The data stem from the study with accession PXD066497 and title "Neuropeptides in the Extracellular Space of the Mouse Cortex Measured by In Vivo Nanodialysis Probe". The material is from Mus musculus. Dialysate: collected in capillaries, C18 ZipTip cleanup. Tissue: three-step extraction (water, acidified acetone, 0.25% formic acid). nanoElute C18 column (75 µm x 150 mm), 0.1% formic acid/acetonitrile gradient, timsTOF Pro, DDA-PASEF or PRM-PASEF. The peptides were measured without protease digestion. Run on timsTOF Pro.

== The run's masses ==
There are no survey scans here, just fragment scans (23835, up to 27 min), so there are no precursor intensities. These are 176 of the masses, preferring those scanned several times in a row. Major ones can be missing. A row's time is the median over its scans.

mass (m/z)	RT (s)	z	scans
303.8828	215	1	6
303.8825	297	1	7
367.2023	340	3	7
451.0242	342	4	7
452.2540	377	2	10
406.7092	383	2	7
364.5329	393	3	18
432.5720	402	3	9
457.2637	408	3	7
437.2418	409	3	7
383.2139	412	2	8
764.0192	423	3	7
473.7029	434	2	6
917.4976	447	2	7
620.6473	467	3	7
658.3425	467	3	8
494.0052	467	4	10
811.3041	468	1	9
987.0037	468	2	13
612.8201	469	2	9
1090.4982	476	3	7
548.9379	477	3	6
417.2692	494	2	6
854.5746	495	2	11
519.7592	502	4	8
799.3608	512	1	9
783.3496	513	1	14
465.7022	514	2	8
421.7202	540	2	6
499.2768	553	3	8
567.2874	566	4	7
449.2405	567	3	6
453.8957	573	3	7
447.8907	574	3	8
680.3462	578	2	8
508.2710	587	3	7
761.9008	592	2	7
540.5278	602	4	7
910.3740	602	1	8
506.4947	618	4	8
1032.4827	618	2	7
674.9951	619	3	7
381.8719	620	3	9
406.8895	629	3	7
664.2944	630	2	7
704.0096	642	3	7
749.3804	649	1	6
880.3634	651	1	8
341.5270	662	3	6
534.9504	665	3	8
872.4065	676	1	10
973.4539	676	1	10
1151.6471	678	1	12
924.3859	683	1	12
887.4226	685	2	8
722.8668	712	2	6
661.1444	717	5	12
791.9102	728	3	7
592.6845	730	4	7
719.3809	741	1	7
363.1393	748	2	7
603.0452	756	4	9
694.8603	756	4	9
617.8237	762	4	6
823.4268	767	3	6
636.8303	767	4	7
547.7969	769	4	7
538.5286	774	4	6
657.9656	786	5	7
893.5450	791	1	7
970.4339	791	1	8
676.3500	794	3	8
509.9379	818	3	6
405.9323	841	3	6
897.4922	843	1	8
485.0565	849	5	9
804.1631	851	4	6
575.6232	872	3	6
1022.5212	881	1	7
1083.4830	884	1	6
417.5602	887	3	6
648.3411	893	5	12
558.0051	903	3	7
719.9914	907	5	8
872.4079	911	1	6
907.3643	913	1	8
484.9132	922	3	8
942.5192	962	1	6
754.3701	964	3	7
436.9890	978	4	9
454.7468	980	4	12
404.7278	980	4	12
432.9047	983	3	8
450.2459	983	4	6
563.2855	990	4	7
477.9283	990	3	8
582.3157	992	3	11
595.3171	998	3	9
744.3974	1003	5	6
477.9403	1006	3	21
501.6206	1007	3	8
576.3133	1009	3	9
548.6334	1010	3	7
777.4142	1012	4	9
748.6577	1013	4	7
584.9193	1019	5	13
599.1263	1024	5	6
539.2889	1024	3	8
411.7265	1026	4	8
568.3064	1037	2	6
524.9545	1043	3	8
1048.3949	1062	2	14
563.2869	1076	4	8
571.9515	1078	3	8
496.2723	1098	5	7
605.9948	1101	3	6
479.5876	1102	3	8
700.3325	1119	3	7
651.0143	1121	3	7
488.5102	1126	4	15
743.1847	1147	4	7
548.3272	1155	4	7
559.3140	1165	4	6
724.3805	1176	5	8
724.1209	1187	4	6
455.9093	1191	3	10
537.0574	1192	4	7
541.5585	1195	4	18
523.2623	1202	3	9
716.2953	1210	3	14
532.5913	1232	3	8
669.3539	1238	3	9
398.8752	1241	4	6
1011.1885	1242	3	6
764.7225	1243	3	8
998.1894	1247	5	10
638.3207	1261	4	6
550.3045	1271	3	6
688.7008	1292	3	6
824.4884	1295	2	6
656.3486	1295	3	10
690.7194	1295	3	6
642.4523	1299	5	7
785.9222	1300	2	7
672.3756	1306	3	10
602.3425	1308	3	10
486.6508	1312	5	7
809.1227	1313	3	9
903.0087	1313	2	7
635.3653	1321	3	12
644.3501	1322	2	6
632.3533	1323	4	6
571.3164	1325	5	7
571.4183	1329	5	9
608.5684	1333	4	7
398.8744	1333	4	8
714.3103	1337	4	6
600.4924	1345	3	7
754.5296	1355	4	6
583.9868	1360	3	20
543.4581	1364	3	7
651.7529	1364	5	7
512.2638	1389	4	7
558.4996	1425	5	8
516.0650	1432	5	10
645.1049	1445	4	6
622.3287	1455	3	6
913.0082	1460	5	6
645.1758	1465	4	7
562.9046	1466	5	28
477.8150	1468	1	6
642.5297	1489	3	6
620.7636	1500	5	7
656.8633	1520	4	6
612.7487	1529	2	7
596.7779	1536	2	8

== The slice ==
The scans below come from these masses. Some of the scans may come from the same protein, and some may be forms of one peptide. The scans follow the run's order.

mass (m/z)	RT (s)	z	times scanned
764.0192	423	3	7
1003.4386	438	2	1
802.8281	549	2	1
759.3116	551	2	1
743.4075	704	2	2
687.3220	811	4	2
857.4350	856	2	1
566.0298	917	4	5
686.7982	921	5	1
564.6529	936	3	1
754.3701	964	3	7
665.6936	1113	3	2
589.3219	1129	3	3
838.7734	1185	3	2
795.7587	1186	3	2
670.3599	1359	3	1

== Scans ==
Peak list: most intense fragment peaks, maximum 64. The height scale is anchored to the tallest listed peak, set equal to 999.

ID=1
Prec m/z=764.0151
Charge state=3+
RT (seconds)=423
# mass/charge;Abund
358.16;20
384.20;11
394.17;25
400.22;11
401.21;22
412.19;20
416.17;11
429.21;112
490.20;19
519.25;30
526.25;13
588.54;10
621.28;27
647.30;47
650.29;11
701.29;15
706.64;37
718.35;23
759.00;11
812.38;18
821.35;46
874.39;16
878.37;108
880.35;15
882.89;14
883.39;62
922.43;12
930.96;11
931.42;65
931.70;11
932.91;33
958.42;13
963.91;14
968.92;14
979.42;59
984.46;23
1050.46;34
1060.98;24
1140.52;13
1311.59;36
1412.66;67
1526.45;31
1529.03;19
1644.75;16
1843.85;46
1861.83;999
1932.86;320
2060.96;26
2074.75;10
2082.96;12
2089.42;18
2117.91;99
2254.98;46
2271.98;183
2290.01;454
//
Peptide call: ATGQAPPSSKGEEATGCAQESQR (almost certain)
Interpreted peaks:
a5+: 401.21
b5-NH3+: 412.19
AQES internal: 416.17
b5+: 429.21
y4+: 519.25
y5+: 647.30
y6+: 718.35
y7+: 821.35
y17-NH3++: 874.39
y8+: 878.37
y17++: 882.89
y18-H2O++: 922.43
y18++: 931.42
y19-NH3++: 958.42
y9+: 979.42
y10+: 1050.46
b14+: 1311.59
b15+: 1412.66
y18-H2O+: 1843.85
y18+: 1861.83
y19+: 1932.86
y20+: 2060.96
y21+: 2117.91

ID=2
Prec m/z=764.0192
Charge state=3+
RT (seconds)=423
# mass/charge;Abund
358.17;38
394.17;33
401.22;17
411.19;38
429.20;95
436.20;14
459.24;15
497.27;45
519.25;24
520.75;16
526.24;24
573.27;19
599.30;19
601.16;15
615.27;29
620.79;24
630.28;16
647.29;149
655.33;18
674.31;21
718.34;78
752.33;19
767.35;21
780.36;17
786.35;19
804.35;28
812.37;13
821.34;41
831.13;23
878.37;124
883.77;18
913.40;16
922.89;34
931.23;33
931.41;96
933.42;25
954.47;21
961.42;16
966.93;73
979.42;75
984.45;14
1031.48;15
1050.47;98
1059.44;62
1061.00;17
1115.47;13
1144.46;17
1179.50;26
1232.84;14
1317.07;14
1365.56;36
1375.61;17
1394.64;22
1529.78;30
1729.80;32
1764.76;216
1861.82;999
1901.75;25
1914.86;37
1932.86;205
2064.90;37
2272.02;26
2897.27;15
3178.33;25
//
The same precursor as scan 1 and at about the same time. Recurring here: that scan's b5+, y4+, y6+, y8+, y9+, y18+, y18++ and y19+.
Peptide call: ATGQAPPSSKGEEATGCAQESQR (almost certain)
Interpreted peaks:
b4+: 358.17
b5-H2O+: 411.19
b5+: 429.20
PPSSK internal: 497.27
y4+: 519.25
b13++: 620.79
y5-NH3+: 630.28
y6+: 718.34
y8+: 878.37
y18-NH3++: 922.89
y18++: 931.41
y9-H2O+: 961.42
y19++: 966.93
y9+: 979.42
y11+: 1179.50
y13+: 1365.56
b15-H2O+: 1394.64
y17+: 1764.76
y18+: 1861.82
y19-H2O+: 1914.86
y19+: 1932.86

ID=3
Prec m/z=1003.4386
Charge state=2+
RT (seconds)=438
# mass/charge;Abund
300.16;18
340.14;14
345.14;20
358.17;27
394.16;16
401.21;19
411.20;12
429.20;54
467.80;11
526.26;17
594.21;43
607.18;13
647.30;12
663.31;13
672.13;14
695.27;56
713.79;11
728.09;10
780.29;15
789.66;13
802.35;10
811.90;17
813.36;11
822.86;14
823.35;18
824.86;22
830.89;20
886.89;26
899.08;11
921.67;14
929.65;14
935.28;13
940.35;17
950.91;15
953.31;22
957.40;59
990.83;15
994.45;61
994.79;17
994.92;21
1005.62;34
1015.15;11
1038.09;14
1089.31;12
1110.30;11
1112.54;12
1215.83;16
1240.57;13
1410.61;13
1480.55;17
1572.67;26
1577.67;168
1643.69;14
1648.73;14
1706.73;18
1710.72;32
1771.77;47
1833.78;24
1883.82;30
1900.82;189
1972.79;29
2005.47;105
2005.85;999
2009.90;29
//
Against scan 1, the neutral mass is about 284.16 Da lighter. The peaks in common include that scan's b5+. Moved by the same mass: that scan's y8+ to 594.21 (y6+ here), y9+ to 695.27 (y7+ here), y18+ to 1577.67 (y16+ here), y19+ to 1648.73 (y17+ here), y21+ to 1833.78 (y19+ here).
Peptide call: ATGQAPPSSKGEEATGCAQES (almost certain)
Interpreted peaks:
y3-H2O+: 345.14
b4+: 358.17
a5+: 401.21
b5-H2O+: 411.20
b5+: 429.20
b6+: 526.26
y6+: 594.21
b14-H2O++: 647.30
y7+: 695.27
b18-H2O++: 813.36
y17++: 824.86
b20++: 950.91
p-H2O++: 994.45
p-NH3++: 994.92
b13+: 1240.57
b17+: 1572.67
y16+: 1577.67
b18+: 1643.69
y17+: 1648.73
b19+: 1771.77
y19+: 1833.78
b20-NH3+: 1883.82
b20+: 1900.82
p+: 2005.85

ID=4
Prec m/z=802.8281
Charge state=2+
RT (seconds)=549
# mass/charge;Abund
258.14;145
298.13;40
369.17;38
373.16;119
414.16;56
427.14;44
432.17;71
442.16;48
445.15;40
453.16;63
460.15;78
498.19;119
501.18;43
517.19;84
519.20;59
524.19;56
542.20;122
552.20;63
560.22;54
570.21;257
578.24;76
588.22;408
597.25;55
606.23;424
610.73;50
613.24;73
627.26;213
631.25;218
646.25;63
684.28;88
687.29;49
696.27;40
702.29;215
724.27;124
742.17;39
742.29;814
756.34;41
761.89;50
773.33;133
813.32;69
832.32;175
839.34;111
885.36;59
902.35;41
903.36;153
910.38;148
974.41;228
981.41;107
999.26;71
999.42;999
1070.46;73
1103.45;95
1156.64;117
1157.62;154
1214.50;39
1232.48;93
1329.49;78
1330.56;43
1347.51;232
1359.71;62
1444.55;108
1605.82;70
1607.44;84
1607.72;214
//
Peptide call: SSSESGAPEAAEEDPAA (almost certain)
Interpreted peaks:
y3+: 258.14
APEA internal: 369.17
y4+: 373.16
AEED internal: 445.15
b6-H2O+: 517.19
a7+: 578.24
b7-H2O+: 588.22
b7+: 606.23
y6-H2O+: 613.24
PEAAEE internal: 627.26
y6+: 631.25
y7-H2O+: 684.28
y7+: 702.29
y8+: 773.33
b9+: 832.32
b10-H2O+: 885.36
y9+: 902.35
b10+: 903.36
b11+: 974.41
y10-H2O+: 981.41
y10+: 999.42
y11+: 1070.46
b12+: 1103.45
y13+: 1214.50
b13+: 1232.48
b14-H2O+: 1329.49
b14+: 1347.51
b15+: 1444.55

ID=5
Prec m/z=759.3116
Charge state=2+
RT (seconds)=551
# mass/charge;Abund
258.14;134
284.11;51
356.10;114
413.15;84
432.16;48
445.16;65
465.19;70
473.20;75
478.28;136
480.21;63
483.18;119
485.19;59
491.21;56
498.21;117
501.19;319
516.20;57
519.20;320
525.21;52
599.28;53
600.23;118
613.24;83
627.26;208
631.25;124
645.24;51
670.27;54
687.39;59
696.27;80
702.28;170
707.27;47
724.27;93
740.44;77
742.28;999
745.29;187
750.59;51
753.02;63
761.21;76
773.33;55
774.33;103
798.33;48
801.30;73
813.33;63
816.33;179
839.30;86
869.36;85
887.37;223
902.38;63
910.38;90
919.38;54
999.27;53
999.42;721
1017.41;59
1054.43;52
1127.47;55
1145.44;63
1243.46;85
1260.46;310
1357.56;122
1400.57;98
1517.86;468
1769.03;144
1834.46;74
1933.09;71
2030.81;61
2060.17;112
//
Compared with scan 4, this peptide measures about 87.03 Da lighter. Recurring here: that scan's y3+, y6+, y7+, y8+ and y10+. Moved by the same mass: that scan's b7+ to 519.20 (b6+ here), b9+ to 745.29 (b8+ here), b10+ to 816.33 (b9+ here), b11+ to 887.37 (b10+ here), b13+ to 1145.44 (b12+ here).
Peptide call: SSESGAPEAAEEDPAA (almost certain)
Interpreted peaks:
y3+: 258.14
b6-H2O+: 501.19
b6+: 519.20
y6-H2O+: 613.24
PEAAEE internal: 627.26
y6+: 631.25
y7+: 702.28
b8+: 745.29
y8+: 773.33
b9-H2O+: 798.33
b9+: 816.33
b10-H2O+: 869.36
b10+: 887.37
y9+: 902.38
y10+: 999.42
y12+: 1127.47
b12+: 1145.44
b13+: 1260.46

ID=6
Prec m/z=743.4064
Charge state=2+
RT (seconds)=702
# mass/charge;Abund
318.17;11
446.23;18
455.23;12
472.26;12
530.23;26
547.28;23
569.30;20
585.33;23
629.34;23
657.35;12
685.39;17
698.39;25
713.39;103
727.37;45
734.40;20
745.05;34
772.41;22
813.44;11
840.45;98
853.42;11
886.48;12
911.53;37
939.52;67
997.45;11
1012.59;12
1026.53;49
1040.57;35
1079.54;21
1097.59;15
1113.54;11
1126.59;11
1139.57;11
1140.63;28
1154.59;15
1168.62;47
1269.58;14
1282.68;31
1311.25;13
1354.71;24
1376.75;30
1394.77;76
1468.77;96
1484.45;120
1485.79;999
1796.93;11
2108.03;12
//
Peptide call: [+42.0106]-SSSRPVALVTGANKG (almost certain)
Interpreted peaks:
y3+: 318.17
y5+: 446.23
y6+: 547.28
b7+: 727.37
p-H2O++: 734.40
y9-NH3+: 813.44
b8+: 840.45
y10-H2O+: 911.53
b9+: 939.52
b10+: 1040.57
b11+: 1097.59
a12+: 1140.63
b12+: 1168.62
b13+: 1282.68
p+: 1485.79

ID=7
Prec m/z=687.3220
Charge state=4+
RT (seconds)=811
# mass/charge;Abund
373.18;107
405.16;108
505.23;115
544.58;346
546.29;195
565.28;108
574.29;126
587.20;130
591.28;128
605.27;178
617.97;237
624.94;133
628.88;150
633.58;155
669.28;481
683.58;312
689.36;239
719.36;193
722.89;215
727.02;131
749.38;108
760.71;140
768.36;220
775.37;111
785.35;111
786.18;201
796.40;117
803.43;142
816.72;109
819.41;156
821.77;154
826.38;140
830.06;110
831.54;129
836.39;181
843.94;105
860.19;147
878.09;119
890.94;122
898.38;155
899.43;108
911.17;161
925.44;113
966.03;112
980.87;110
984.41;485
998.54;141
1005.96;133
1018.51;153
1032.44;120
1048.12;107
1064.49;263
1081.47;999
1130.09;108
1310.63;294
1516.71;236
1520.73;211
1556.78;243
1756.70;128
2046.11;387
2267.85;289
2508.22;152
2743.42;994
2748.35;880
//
Peptide call: PFGCVTLGDKKNYNQPSEVTDRYD (highly likely)
Interpreted peaks:
TDR internal: 373.18
b4+: 405.16
b11-NH3++: 565.28
b6+: 605.27
y5+: 669.28
b20+++: 727.02
y6+: 768.36
b8+: 775.37
b17++: 925.44
y8+: 984.41
y17-H2O++: 1005.96
b10+: 1018.51
y9+: 1081.47
b14-NH3+: 1520.73

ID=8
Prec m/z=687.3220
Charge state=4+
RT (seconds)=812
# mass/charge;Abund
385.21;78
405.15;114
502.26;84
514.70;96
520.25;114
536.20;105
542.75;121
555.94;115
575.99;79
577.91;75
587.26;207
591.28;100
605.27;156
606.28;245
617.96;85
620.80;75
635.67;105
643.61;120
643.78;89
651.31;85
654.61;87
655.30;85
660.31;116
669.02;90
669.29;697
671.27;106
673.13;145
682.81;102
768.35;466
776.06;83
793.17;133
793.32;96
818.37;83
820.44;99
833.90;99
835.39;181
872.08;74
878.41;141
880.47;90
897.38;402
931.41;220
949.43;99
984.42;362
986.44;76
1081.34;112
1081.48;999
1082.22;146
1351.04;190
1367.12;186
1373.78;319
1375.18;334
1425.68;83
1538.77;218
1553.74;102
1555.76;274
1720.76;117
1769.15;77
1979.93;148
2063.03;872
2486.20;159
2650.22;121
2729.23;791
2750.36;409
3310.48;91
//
The same precursor as scan 7 and at about the same time. Recurring here: that scan's b6+, y5+, y6+, y8+ and y9+.
Peptide call: PFGCVTLGDKKNYNQPSEVTDRYD (highly likely)
Interpreted peaks:
b4+: 405.15
b15+++: 555.94
b6-H2O+: 587.26
b6+: 605.27
b18+++: 660.31
y5+: 669.29
p-H2O++++: 682.81
y6+: 768.35
y7+: 897.38
y8+: 984.42
y16++: 986.44
y9+: 1081.48

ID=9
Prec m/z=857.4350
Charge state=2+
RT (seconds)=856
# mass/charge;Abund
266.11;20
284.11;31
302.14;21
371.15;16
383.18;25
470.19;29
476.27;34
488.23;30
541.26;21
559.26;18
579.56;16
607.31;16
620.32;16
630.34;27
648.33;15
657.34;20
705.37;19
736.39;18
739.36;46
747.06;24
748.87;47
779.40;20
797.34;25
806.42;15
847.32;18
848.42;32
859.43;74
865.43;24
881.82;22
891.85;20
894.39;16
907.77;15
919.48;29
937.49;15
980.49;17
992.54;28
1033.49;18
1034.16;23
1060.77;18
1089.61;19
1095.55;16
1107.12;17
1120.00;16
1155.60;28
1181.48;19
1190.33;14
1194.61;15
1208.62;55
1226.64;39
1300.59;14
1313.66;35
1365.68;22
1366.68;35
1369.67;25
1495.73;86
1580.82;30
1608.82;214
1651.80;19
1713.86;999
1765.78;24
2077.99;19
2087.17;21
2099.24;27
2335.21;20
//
Peptide call: [+42.0106]-ASTVSAYKEKMKELS (almost certain)
Interpreted peaks:
b3+: 302.14
b4-H2O+: 383.18
y4+: 476.27
b5+: 488.23
b6-H2O+: 541.26
b6+: 559.26
y5+: 607.31
y11-H2O++: 648.33
y11++: 657.34
b13-H2O++: 739.36
y13-NH3++: 748.87
p-H2O++: 848.42
y8+: 992.54
y9+: 1155.60
y10-H2O+: 1208.62
y10+: 1226.64
y11+: 1313.66
b12+: 1366.68
b13+: 1495.73
a14+: 1580.82
b14+: 1608.82
p+: 1713.86

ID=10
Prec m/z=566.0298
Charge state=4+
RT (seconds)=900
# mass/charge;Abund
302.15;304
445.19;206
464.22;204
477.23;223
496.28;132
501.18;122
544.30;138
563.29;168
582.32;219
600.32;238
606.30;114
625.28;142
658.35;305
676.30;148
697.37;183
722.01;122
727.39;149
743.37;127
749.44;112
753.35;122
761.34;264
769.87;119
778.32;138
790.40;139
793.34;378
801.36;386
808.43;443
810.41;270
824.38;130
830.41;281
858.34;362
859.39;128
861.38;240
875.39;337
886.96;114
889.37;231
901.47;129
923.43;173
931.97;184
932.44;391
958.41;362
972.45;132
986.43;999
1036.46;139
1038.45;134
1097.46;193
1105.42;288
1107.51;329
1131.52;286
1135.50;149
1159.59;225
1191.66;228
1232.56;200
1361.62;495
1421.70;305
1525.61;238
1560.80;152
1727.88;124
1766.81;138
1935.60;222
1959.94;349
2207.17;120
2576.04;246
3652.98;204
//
Peptide call: PPDAEGPHGQFVQDKKVEPW (highly likely)
Interpreted peaks:
y2+: 302.15
y5+: 658.35
y19+++: 722.01
y13-H2O++: 790.40
y7+: 901.47
y16-H2O++: 931.97
y16-NH3++: 932.44
b10+: 986.43
b12+: 1232.56
b18+: 1959.94

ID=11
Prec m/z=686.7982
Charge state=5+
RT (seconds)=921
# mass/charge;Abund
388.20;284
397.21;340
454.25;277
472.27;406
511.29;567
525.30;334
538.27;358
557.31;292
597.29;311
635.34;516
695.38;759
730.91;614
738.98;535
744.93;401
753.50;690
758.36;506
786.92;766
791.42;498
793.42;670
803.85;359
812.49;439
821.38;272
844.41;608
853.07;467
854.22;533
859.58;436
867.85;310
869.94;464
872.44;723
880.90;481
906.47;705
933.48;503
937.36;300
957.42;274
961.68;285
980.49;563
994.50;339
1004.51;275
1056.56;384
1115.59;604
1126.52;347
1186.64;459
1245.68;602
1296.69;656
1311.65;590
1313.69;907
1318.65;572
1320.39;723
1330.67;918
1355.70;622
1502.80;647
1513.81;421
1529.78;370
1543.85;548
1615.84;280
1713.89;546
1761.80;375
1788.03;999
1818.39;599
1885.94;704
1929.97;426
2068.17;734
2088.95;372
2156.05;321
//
Peptide call: no confident match

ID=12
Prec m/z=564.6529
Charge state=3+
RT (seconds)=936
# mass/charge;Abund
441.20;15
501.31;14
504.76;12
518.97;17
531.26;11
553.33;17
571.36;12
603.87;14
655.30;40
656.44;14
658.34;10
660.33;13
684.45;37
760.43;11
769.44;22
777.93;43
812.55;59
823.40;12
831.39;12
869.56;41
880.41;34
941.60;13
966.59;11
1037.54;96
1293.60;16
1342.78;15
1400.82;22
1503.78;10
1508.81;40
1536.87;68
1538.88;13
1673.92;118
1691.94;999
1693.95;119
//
Peptide call: KRSKALKGPAPAHGHH (highly likely)
Interpreted peaks:
y10++: 504.76
b5+: 571.36
y6+: 655.30
b6+: 684.45
b15-NH3++: 760.43
b7+: 812.55
y8+: 823.40
b8+: 869.56
y9+: 880.41
b13+: 1342.78
b15+: 1536.87
p+: 1691.94

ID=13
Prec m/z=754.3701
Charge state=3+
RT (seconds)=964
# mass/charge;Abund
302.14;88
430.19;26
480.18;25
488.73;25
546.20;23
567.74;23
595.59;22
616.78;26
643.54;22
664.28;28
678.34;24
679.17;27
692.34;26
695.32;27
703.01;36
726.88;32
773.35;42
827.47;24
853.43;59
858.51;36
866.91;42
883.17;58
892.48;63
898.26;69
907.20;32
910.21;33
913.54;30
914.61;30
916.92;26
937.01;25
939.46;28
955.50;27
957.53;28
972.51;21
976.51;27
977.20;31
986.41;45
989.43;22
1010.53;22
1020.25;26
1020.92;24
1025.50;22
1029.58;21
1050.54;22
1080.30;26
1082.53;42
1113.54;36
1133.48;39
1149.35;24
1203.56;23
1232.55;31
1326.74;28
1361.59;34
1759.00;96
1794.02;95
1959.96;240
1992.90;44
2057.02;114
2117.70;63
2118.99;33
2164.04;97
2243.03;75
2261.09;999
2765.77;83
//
Same neutral mass as scan 10, in a different charge state. Shared peaks include scan 10's b10+, b12+, b18+ and y2+.
Peptide call: PPDAEGPHGQFVQDKKVEPW (highly likely)
Interpreted peaks:
y2+: 302.14
b12++: 616.78
b7+: 664.28
b10+: 986.41
y18-NH3++: 1025.50
y19++: 1082.53
b11+: 1133.48
b12+: 1232.55
b18+: 1959.96
b19+: 2057.02
y19+: 2164.04
p+: 2261.09

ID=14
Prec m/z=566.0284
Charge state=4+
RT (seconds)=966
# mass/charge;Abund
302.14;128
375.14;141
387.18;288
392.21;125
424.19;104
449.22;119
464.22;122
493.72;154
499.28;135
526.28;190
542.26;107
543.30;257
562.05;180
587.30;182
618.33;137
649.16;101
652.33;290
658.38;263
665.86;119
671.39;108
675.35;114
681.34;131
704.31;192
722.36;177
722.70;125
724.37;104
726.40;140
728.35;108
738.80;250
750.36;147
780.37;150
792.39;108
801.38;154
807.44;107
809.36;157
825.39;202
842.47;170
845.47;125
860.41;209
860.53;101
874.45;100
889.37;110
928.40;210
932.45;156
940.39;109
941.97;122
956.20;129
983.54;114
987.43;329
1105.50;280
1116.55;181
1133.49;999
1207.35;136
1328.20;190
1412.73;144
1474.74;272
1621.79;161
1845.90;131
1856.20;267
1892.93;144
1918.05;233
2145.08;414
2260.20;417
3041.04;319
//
Peptide call: PPDAEGPHGQFVQDKKVEPW (about even)
Interpreted peaks:
y2+: 302.14
b10++: 493.72
y12-NH3++: 722.36
y16-NH3++: 932.45
a11+: 1105.50
b11+: 1133.49

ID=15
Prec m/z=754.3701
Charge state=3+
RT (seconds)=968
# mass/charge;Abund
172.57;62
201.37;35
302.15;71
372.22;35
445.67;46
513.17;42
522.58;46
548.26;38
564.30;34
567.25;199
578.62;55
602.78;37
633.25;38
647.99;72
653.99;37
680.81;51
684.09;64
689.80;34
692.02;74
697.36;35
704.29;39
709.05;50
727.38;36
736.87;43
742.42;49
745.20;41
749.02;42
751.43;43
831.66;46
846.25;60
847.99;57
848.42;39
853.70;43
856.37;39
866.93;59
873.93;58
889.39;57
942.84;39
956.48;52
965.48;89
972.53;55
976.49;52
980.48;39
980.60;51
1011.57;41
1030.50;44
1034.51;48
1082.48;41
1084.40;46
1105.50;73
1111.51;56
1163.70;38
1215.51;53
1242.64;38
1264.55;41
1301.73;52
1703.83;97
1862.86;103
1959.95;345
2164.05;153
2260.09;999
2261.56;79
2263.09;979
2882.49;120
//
The same precursor as scan 13 and at about the same time. Shared peaks include that scan's b18+, y2+ and y19+.
Peptide call: PPDAEGPHGQFVQDKKVEPW (highly likely)
Interpreted peaks:
y2+: 302.15
b6+: 567.25
b13++: 680.81
y17++: 976.49
b18++: 980.48
b18+: 1959.95
y19+: 2164.05

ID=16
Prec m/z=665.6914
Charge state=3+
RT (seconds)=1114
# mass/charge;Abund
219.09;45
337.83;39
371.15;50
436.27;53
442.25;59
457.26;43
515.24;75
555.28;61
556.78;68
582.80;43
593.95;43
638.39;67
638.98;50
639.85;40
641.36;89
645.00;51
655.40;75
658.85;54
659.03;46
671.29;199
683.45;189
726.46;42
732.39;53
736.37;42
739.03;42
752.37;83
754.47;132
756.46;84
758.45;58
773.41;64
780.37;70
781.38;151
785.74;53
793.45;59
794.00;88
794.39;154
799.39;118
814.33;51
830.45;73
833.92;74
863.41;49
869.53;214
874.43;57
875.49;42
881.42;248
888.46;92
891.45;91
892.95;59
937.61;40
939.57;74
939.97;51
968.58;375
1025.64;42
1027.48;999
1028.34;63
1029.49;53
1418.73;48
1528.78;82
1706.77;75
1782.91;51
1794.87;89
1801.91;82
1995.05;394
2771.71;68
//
Peptide call: TLIQKVWVPMKPYYTQ (highly likely)
Interpreted peaks:
y5+: 671.29
b6+: 683.45
PMKPYY internal: 780.37
y6-H2O+: 781.38
y6+: 799.39
b7+: 869.53
b8+: 968.58
y8+: 1027.48

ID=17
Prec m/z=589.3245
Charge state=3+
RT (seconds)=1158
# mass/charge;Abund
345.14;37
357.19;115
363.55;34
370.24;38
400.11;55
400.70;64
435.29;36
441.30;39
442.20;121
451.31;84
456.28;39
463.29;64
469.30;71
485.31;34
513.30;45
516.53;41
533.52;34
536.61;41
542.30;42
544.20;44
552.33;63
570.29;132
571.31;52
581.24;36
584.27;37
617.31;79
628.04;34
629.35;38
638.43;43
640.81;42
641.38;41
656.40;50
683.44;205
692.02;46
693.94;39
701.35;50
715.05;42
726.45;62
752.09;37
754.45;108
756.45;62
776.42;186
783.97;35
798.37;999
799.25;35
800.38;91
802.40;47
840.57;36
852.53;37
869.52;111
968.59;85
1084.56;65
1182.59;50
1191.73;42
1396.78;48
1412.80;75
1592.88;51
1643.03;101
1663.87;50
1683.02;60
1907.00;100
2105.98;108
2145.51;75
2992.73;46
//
Against scan 16, the neutral mass is about 229.10 Da lighter. The peaks in common include that scan's b6+, b7+ and b8+. Shifted by that mass: scan 16's y5+ to 442.20 (y3+ here), y6+ to 570.29 (y4+ here), y8+ to 798.37 (y6+ here).
Peptide call: TLIQKVWVPMKPYY (almost certain)
Interpreted peaks:
y2+: 345.14
IQK internal: 370.24
y3+: 442.20
b4+: 456.28
y4+: 570.29
PMKPY internal: 617.31
b6+: 683.44
y12++: 776.42
y6+: 798.37
b7+: 869.52
b8+: 968.59
y9+: 1182.59

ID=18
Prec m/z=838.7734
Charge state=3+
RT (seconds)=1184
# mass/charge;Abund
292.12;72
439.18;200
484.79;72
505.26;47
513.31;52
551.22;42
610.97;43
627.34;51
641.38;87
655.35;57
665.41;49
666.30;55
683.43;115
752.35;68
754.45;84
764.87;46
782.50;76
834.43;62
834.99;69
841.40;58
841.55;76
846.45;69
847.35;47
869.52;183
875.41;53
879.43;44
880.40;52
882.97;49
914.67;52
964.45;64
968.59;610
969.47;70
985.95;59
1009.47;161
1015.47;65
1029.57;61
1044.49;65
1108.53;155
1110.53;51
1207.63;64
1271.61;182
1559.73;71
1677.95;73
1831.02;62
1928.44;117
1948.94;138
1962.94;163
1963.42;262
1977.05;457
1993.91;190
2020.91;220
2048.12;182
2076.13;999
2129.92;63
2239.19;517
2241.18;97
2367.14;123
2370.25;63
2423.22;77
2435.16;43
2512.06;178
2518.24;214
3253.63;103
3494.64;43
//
Peptide call: TLIQKVWVPMKPYYTQVYQE (highly likely)
Interpreted peaks:
y3+: 439.18
b8++: 484.79
y5+: 666.30
PYYTQV internal: 752.35
b7+: 869.52
b8+: 968.59
b17-H2O++: 1029.57
b16+: 1977.05
a17+: 2048.12
b17+: 2076.13
b18+: 2239.19

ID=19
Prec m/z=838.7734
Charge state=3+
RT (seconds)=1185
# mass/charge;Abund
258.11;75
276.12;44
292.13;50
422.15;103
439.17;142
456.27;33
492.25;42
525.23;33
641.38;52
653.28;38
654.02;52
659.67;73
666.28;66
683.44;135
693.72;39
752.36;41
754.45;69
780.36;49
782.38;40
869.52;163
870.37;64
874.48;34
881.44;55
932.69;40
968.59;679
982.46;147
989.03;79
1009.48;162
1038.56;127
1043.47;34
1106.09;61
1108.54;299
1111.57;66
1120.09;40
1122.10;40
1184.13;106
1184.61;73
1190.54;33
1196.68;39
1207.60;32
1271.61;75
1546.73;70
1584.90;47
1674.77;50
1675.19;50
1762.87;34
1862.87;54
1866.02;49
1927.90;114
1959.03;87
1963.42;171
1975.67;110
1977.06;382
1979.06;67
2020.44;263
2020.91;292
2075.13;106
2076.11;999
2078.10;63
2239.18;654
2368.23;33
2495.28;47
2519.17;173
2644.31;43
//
Same precursor as scan 18 and at about the same time. Recurring here: that scan's b7+, b8+, b16+, b17+, b18+ and y3+.
Peptide call: TLIQKVWVPMKPYYTQVYQE (almost certain)
Interpreted peaks:
y2-H2O+: 258.11
y2+: 276.12
YQ internal: 292.13
y3-NH3+: 422.15
y3+: 439.17
b4+: 456.27
PYYT internal: 525.23
b6+: 683.44
PYYTQV internal: 752.36
b7+: 869.52
b14++: 874.48
b8+: 968.59
b16++: 989.03
b17++: 1038.56
b18-NH3++: 1111.57
b18++: 1120.09
b19++: 1184.13
y9+: 1190.54
b10+: 1196.68
y12+: 1546.73
b13+: 1584.90
b16-H2O+: 1959.03
b16+: 1977.06
b17+: 2076.11
b18+: 2239.18

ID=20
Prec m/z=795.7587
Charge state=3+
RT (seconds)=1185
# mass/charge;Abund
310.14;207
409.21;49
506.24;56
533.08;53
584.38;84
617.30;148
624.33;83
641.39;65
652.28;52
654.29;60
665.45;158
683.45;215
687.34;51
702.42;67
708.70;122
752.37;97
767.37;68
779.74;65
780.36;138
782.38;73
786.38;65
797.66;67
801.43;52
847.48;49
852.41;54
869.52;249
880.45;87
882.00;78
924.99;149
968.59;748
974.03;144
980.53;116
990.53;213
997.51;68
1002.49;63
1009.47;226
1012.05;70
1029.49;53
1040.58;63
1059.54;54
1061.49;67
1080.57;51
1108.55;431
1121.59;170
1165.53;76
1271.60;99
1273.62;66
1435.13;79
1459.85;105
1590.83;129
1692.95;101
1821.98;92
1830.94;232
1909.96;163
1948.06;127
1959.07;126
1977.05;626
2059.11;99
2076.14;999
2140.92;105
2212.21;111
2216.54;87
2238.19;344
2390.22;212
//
Relative to scan 18, the neutral mass is about 129.04 Da lighter. Shared peaks include scan 18's b7+, b8+, b16+ and b17+. Shifted by that mass: that scan's y3+ to 310.14 (y2+ here).
Peptide call: TLIQKVWVPMKPYYTQVYQ (highly likely)
Interpreted peaks:
y2+: 310.14
y3+: 409.21
b5+: 584.38
b6+: 683.45
b12-H2O++: 702.42
b7+: 869.52
b15++: 924.99
b8+: 968.59
b16-NH3++: 980.53
y8+: 1061.49
b16-H2O+: 1959.07
b16+: 1977.05
b17-NH3+: 2059.11
b17+: 2076.14

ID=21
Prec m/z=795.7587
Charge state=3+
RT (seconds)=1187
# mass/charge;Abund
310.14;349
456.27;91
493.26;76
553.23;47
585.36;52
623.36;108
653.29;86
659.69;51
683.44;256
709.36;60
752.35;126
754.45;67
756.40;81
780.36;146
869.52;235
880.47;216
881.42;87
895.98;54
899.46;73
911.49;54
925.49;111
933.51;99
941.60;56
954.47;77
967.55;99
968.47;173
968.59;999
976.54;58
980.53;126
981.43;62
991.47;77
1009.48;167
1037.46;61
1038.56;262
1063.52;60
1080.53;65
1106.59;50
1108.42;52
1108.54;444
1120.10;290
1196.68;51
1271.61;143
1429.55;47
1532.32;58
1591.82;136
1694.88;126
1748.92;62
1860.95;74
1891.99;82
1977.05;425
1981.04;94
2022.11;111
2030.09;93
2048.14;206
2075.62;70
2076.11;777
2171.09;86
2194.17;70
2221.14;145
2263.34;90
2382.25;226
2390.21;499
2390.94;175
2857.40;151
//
Same precursor as scan 20 and at about the same time. The peaks in common include that scan's b6+, b7+, b8+, b16+, b17+ and y2+.
Peptide call: TLIQKVWVPMKPYYTQVYQ (highly likely)
Interpreted peaks:
y2+: 310.14
b4+: 456.27
PYYTQ internal: 653.29
b6+: 683.44
b7+: 869.52
b8+: 968.59
b16-NH3++: 980.53
b17++: 1038.56
b18++: 1120.10
b10+: 1196.68
b16+: 1977.05
a17+: 2048.14
b17+: 2076.11
b18-H2O+: 2221.14

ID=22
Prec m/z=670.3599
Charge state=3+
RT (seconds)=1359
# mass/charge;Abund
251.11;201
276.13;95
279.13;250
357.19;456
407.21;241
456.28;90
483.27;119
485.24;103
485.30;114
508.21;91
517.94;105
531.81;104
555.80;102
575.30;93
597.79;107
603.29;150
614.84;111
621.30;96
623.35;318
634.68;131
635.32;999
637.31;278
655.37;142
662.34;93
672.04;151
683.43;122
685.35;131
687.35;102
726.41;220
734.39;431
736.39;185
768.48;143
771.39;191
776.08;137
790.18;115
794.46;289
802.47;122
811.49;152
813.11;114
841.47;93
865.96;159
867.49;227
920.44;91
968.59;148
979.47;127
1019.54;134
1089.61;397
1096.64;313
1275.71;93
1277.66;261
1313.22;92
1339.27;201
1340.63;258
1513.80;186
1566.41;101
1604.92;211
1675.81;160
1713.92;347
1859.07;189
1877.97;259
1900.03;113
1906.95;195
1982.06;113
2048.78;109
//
Peptide call: MFQTLIQKVWVPMKPY (almost certain)
Interpreted peaks:
y2+: 279.13
PMK internal: 357.19
QTLI internal: 456.28
b4+: 508.21
b5-H2O+: 603.29
b5+: 621.30
y5+: 635.32
b6+: 734.39
b14++: 865.96
y8+: 1019.54
b9+: 1089.61
b10+: 1275.71
b14-NH3+: 1713.92

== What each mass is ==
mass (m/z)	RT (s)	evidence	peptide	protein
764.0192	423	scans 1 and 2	ATGQAPPSSKGEEATGCAQESQR	Camkv
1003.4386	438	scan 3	ATGQAPPSSKGEEATGCAQES	Camkv
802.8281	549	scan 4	SSSESGAPEAAEEDPAA	Cltb
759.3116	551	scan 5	SSESGAPEAAEEDPAA	Cltb
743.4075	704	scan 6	[+42.0106]-SSSRPVALVTGANKG	Cbr1
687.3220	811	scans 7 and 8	PFGCVTLGDKKNYNQPSEVTDRYD	Camkv
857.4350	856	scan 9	[+42.0106]-ASTVSAYKEKMKELS	Stmn3
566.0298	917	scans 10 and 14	PPDAEGPHGQFVQDKKVEPW	Cbr1
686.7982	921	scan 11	no label	-
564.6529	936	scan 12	KRSKALKGPAPAHGHH	Atp5mj
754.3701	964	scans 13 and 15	PPDAEGPHGQFVQDKKVEPW	Cbr1
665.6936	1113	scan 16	TLIQKVWVPMKPYYTQ	Atp5mj
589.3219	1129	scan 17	TLIQKVWVPMKPYY	Atp5mj
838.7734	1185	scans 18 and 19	TLIQKVWVPMKPYYTQVYQE	Atp5mj
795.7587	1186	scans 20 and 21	TLIQKVWVPMKPYYTQVYQ	Atp5mj
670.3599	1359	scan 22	MFQTLIQKVWVPMKPY	Atp5mj

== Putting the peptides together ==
- Scans 1, 2, 3, 7 and 8: 3 peptides of CaM kinase-like vesicle-associated protein (Camkv, Q3UHL1). These scans cover residues 2-25 and 486-508 of its 512 residues.
- Scans 4 and 5: 2 peptides of Clathrin light chain B (Cltb, Q6IRU5). These scans cover residues 9-25 of its 229 residues.
- Scans 6, 10, 13 and 15: 2 peptides of Carbonyl reductase [NADPH] 1 (Cbr1, P48758). These scans cover residues 2-16 and 258-277 of its 277 residues. Scan 14 may belong here too.
- Scans 12, 16, 17, 18, 19, 20, 21 and 22: 6 peptides of ATP synthase F(0) complex subunit j, mitochondrial (Atp5mj, P56379). These scans cover residues 1-23 and 43-58 of its 58 residues.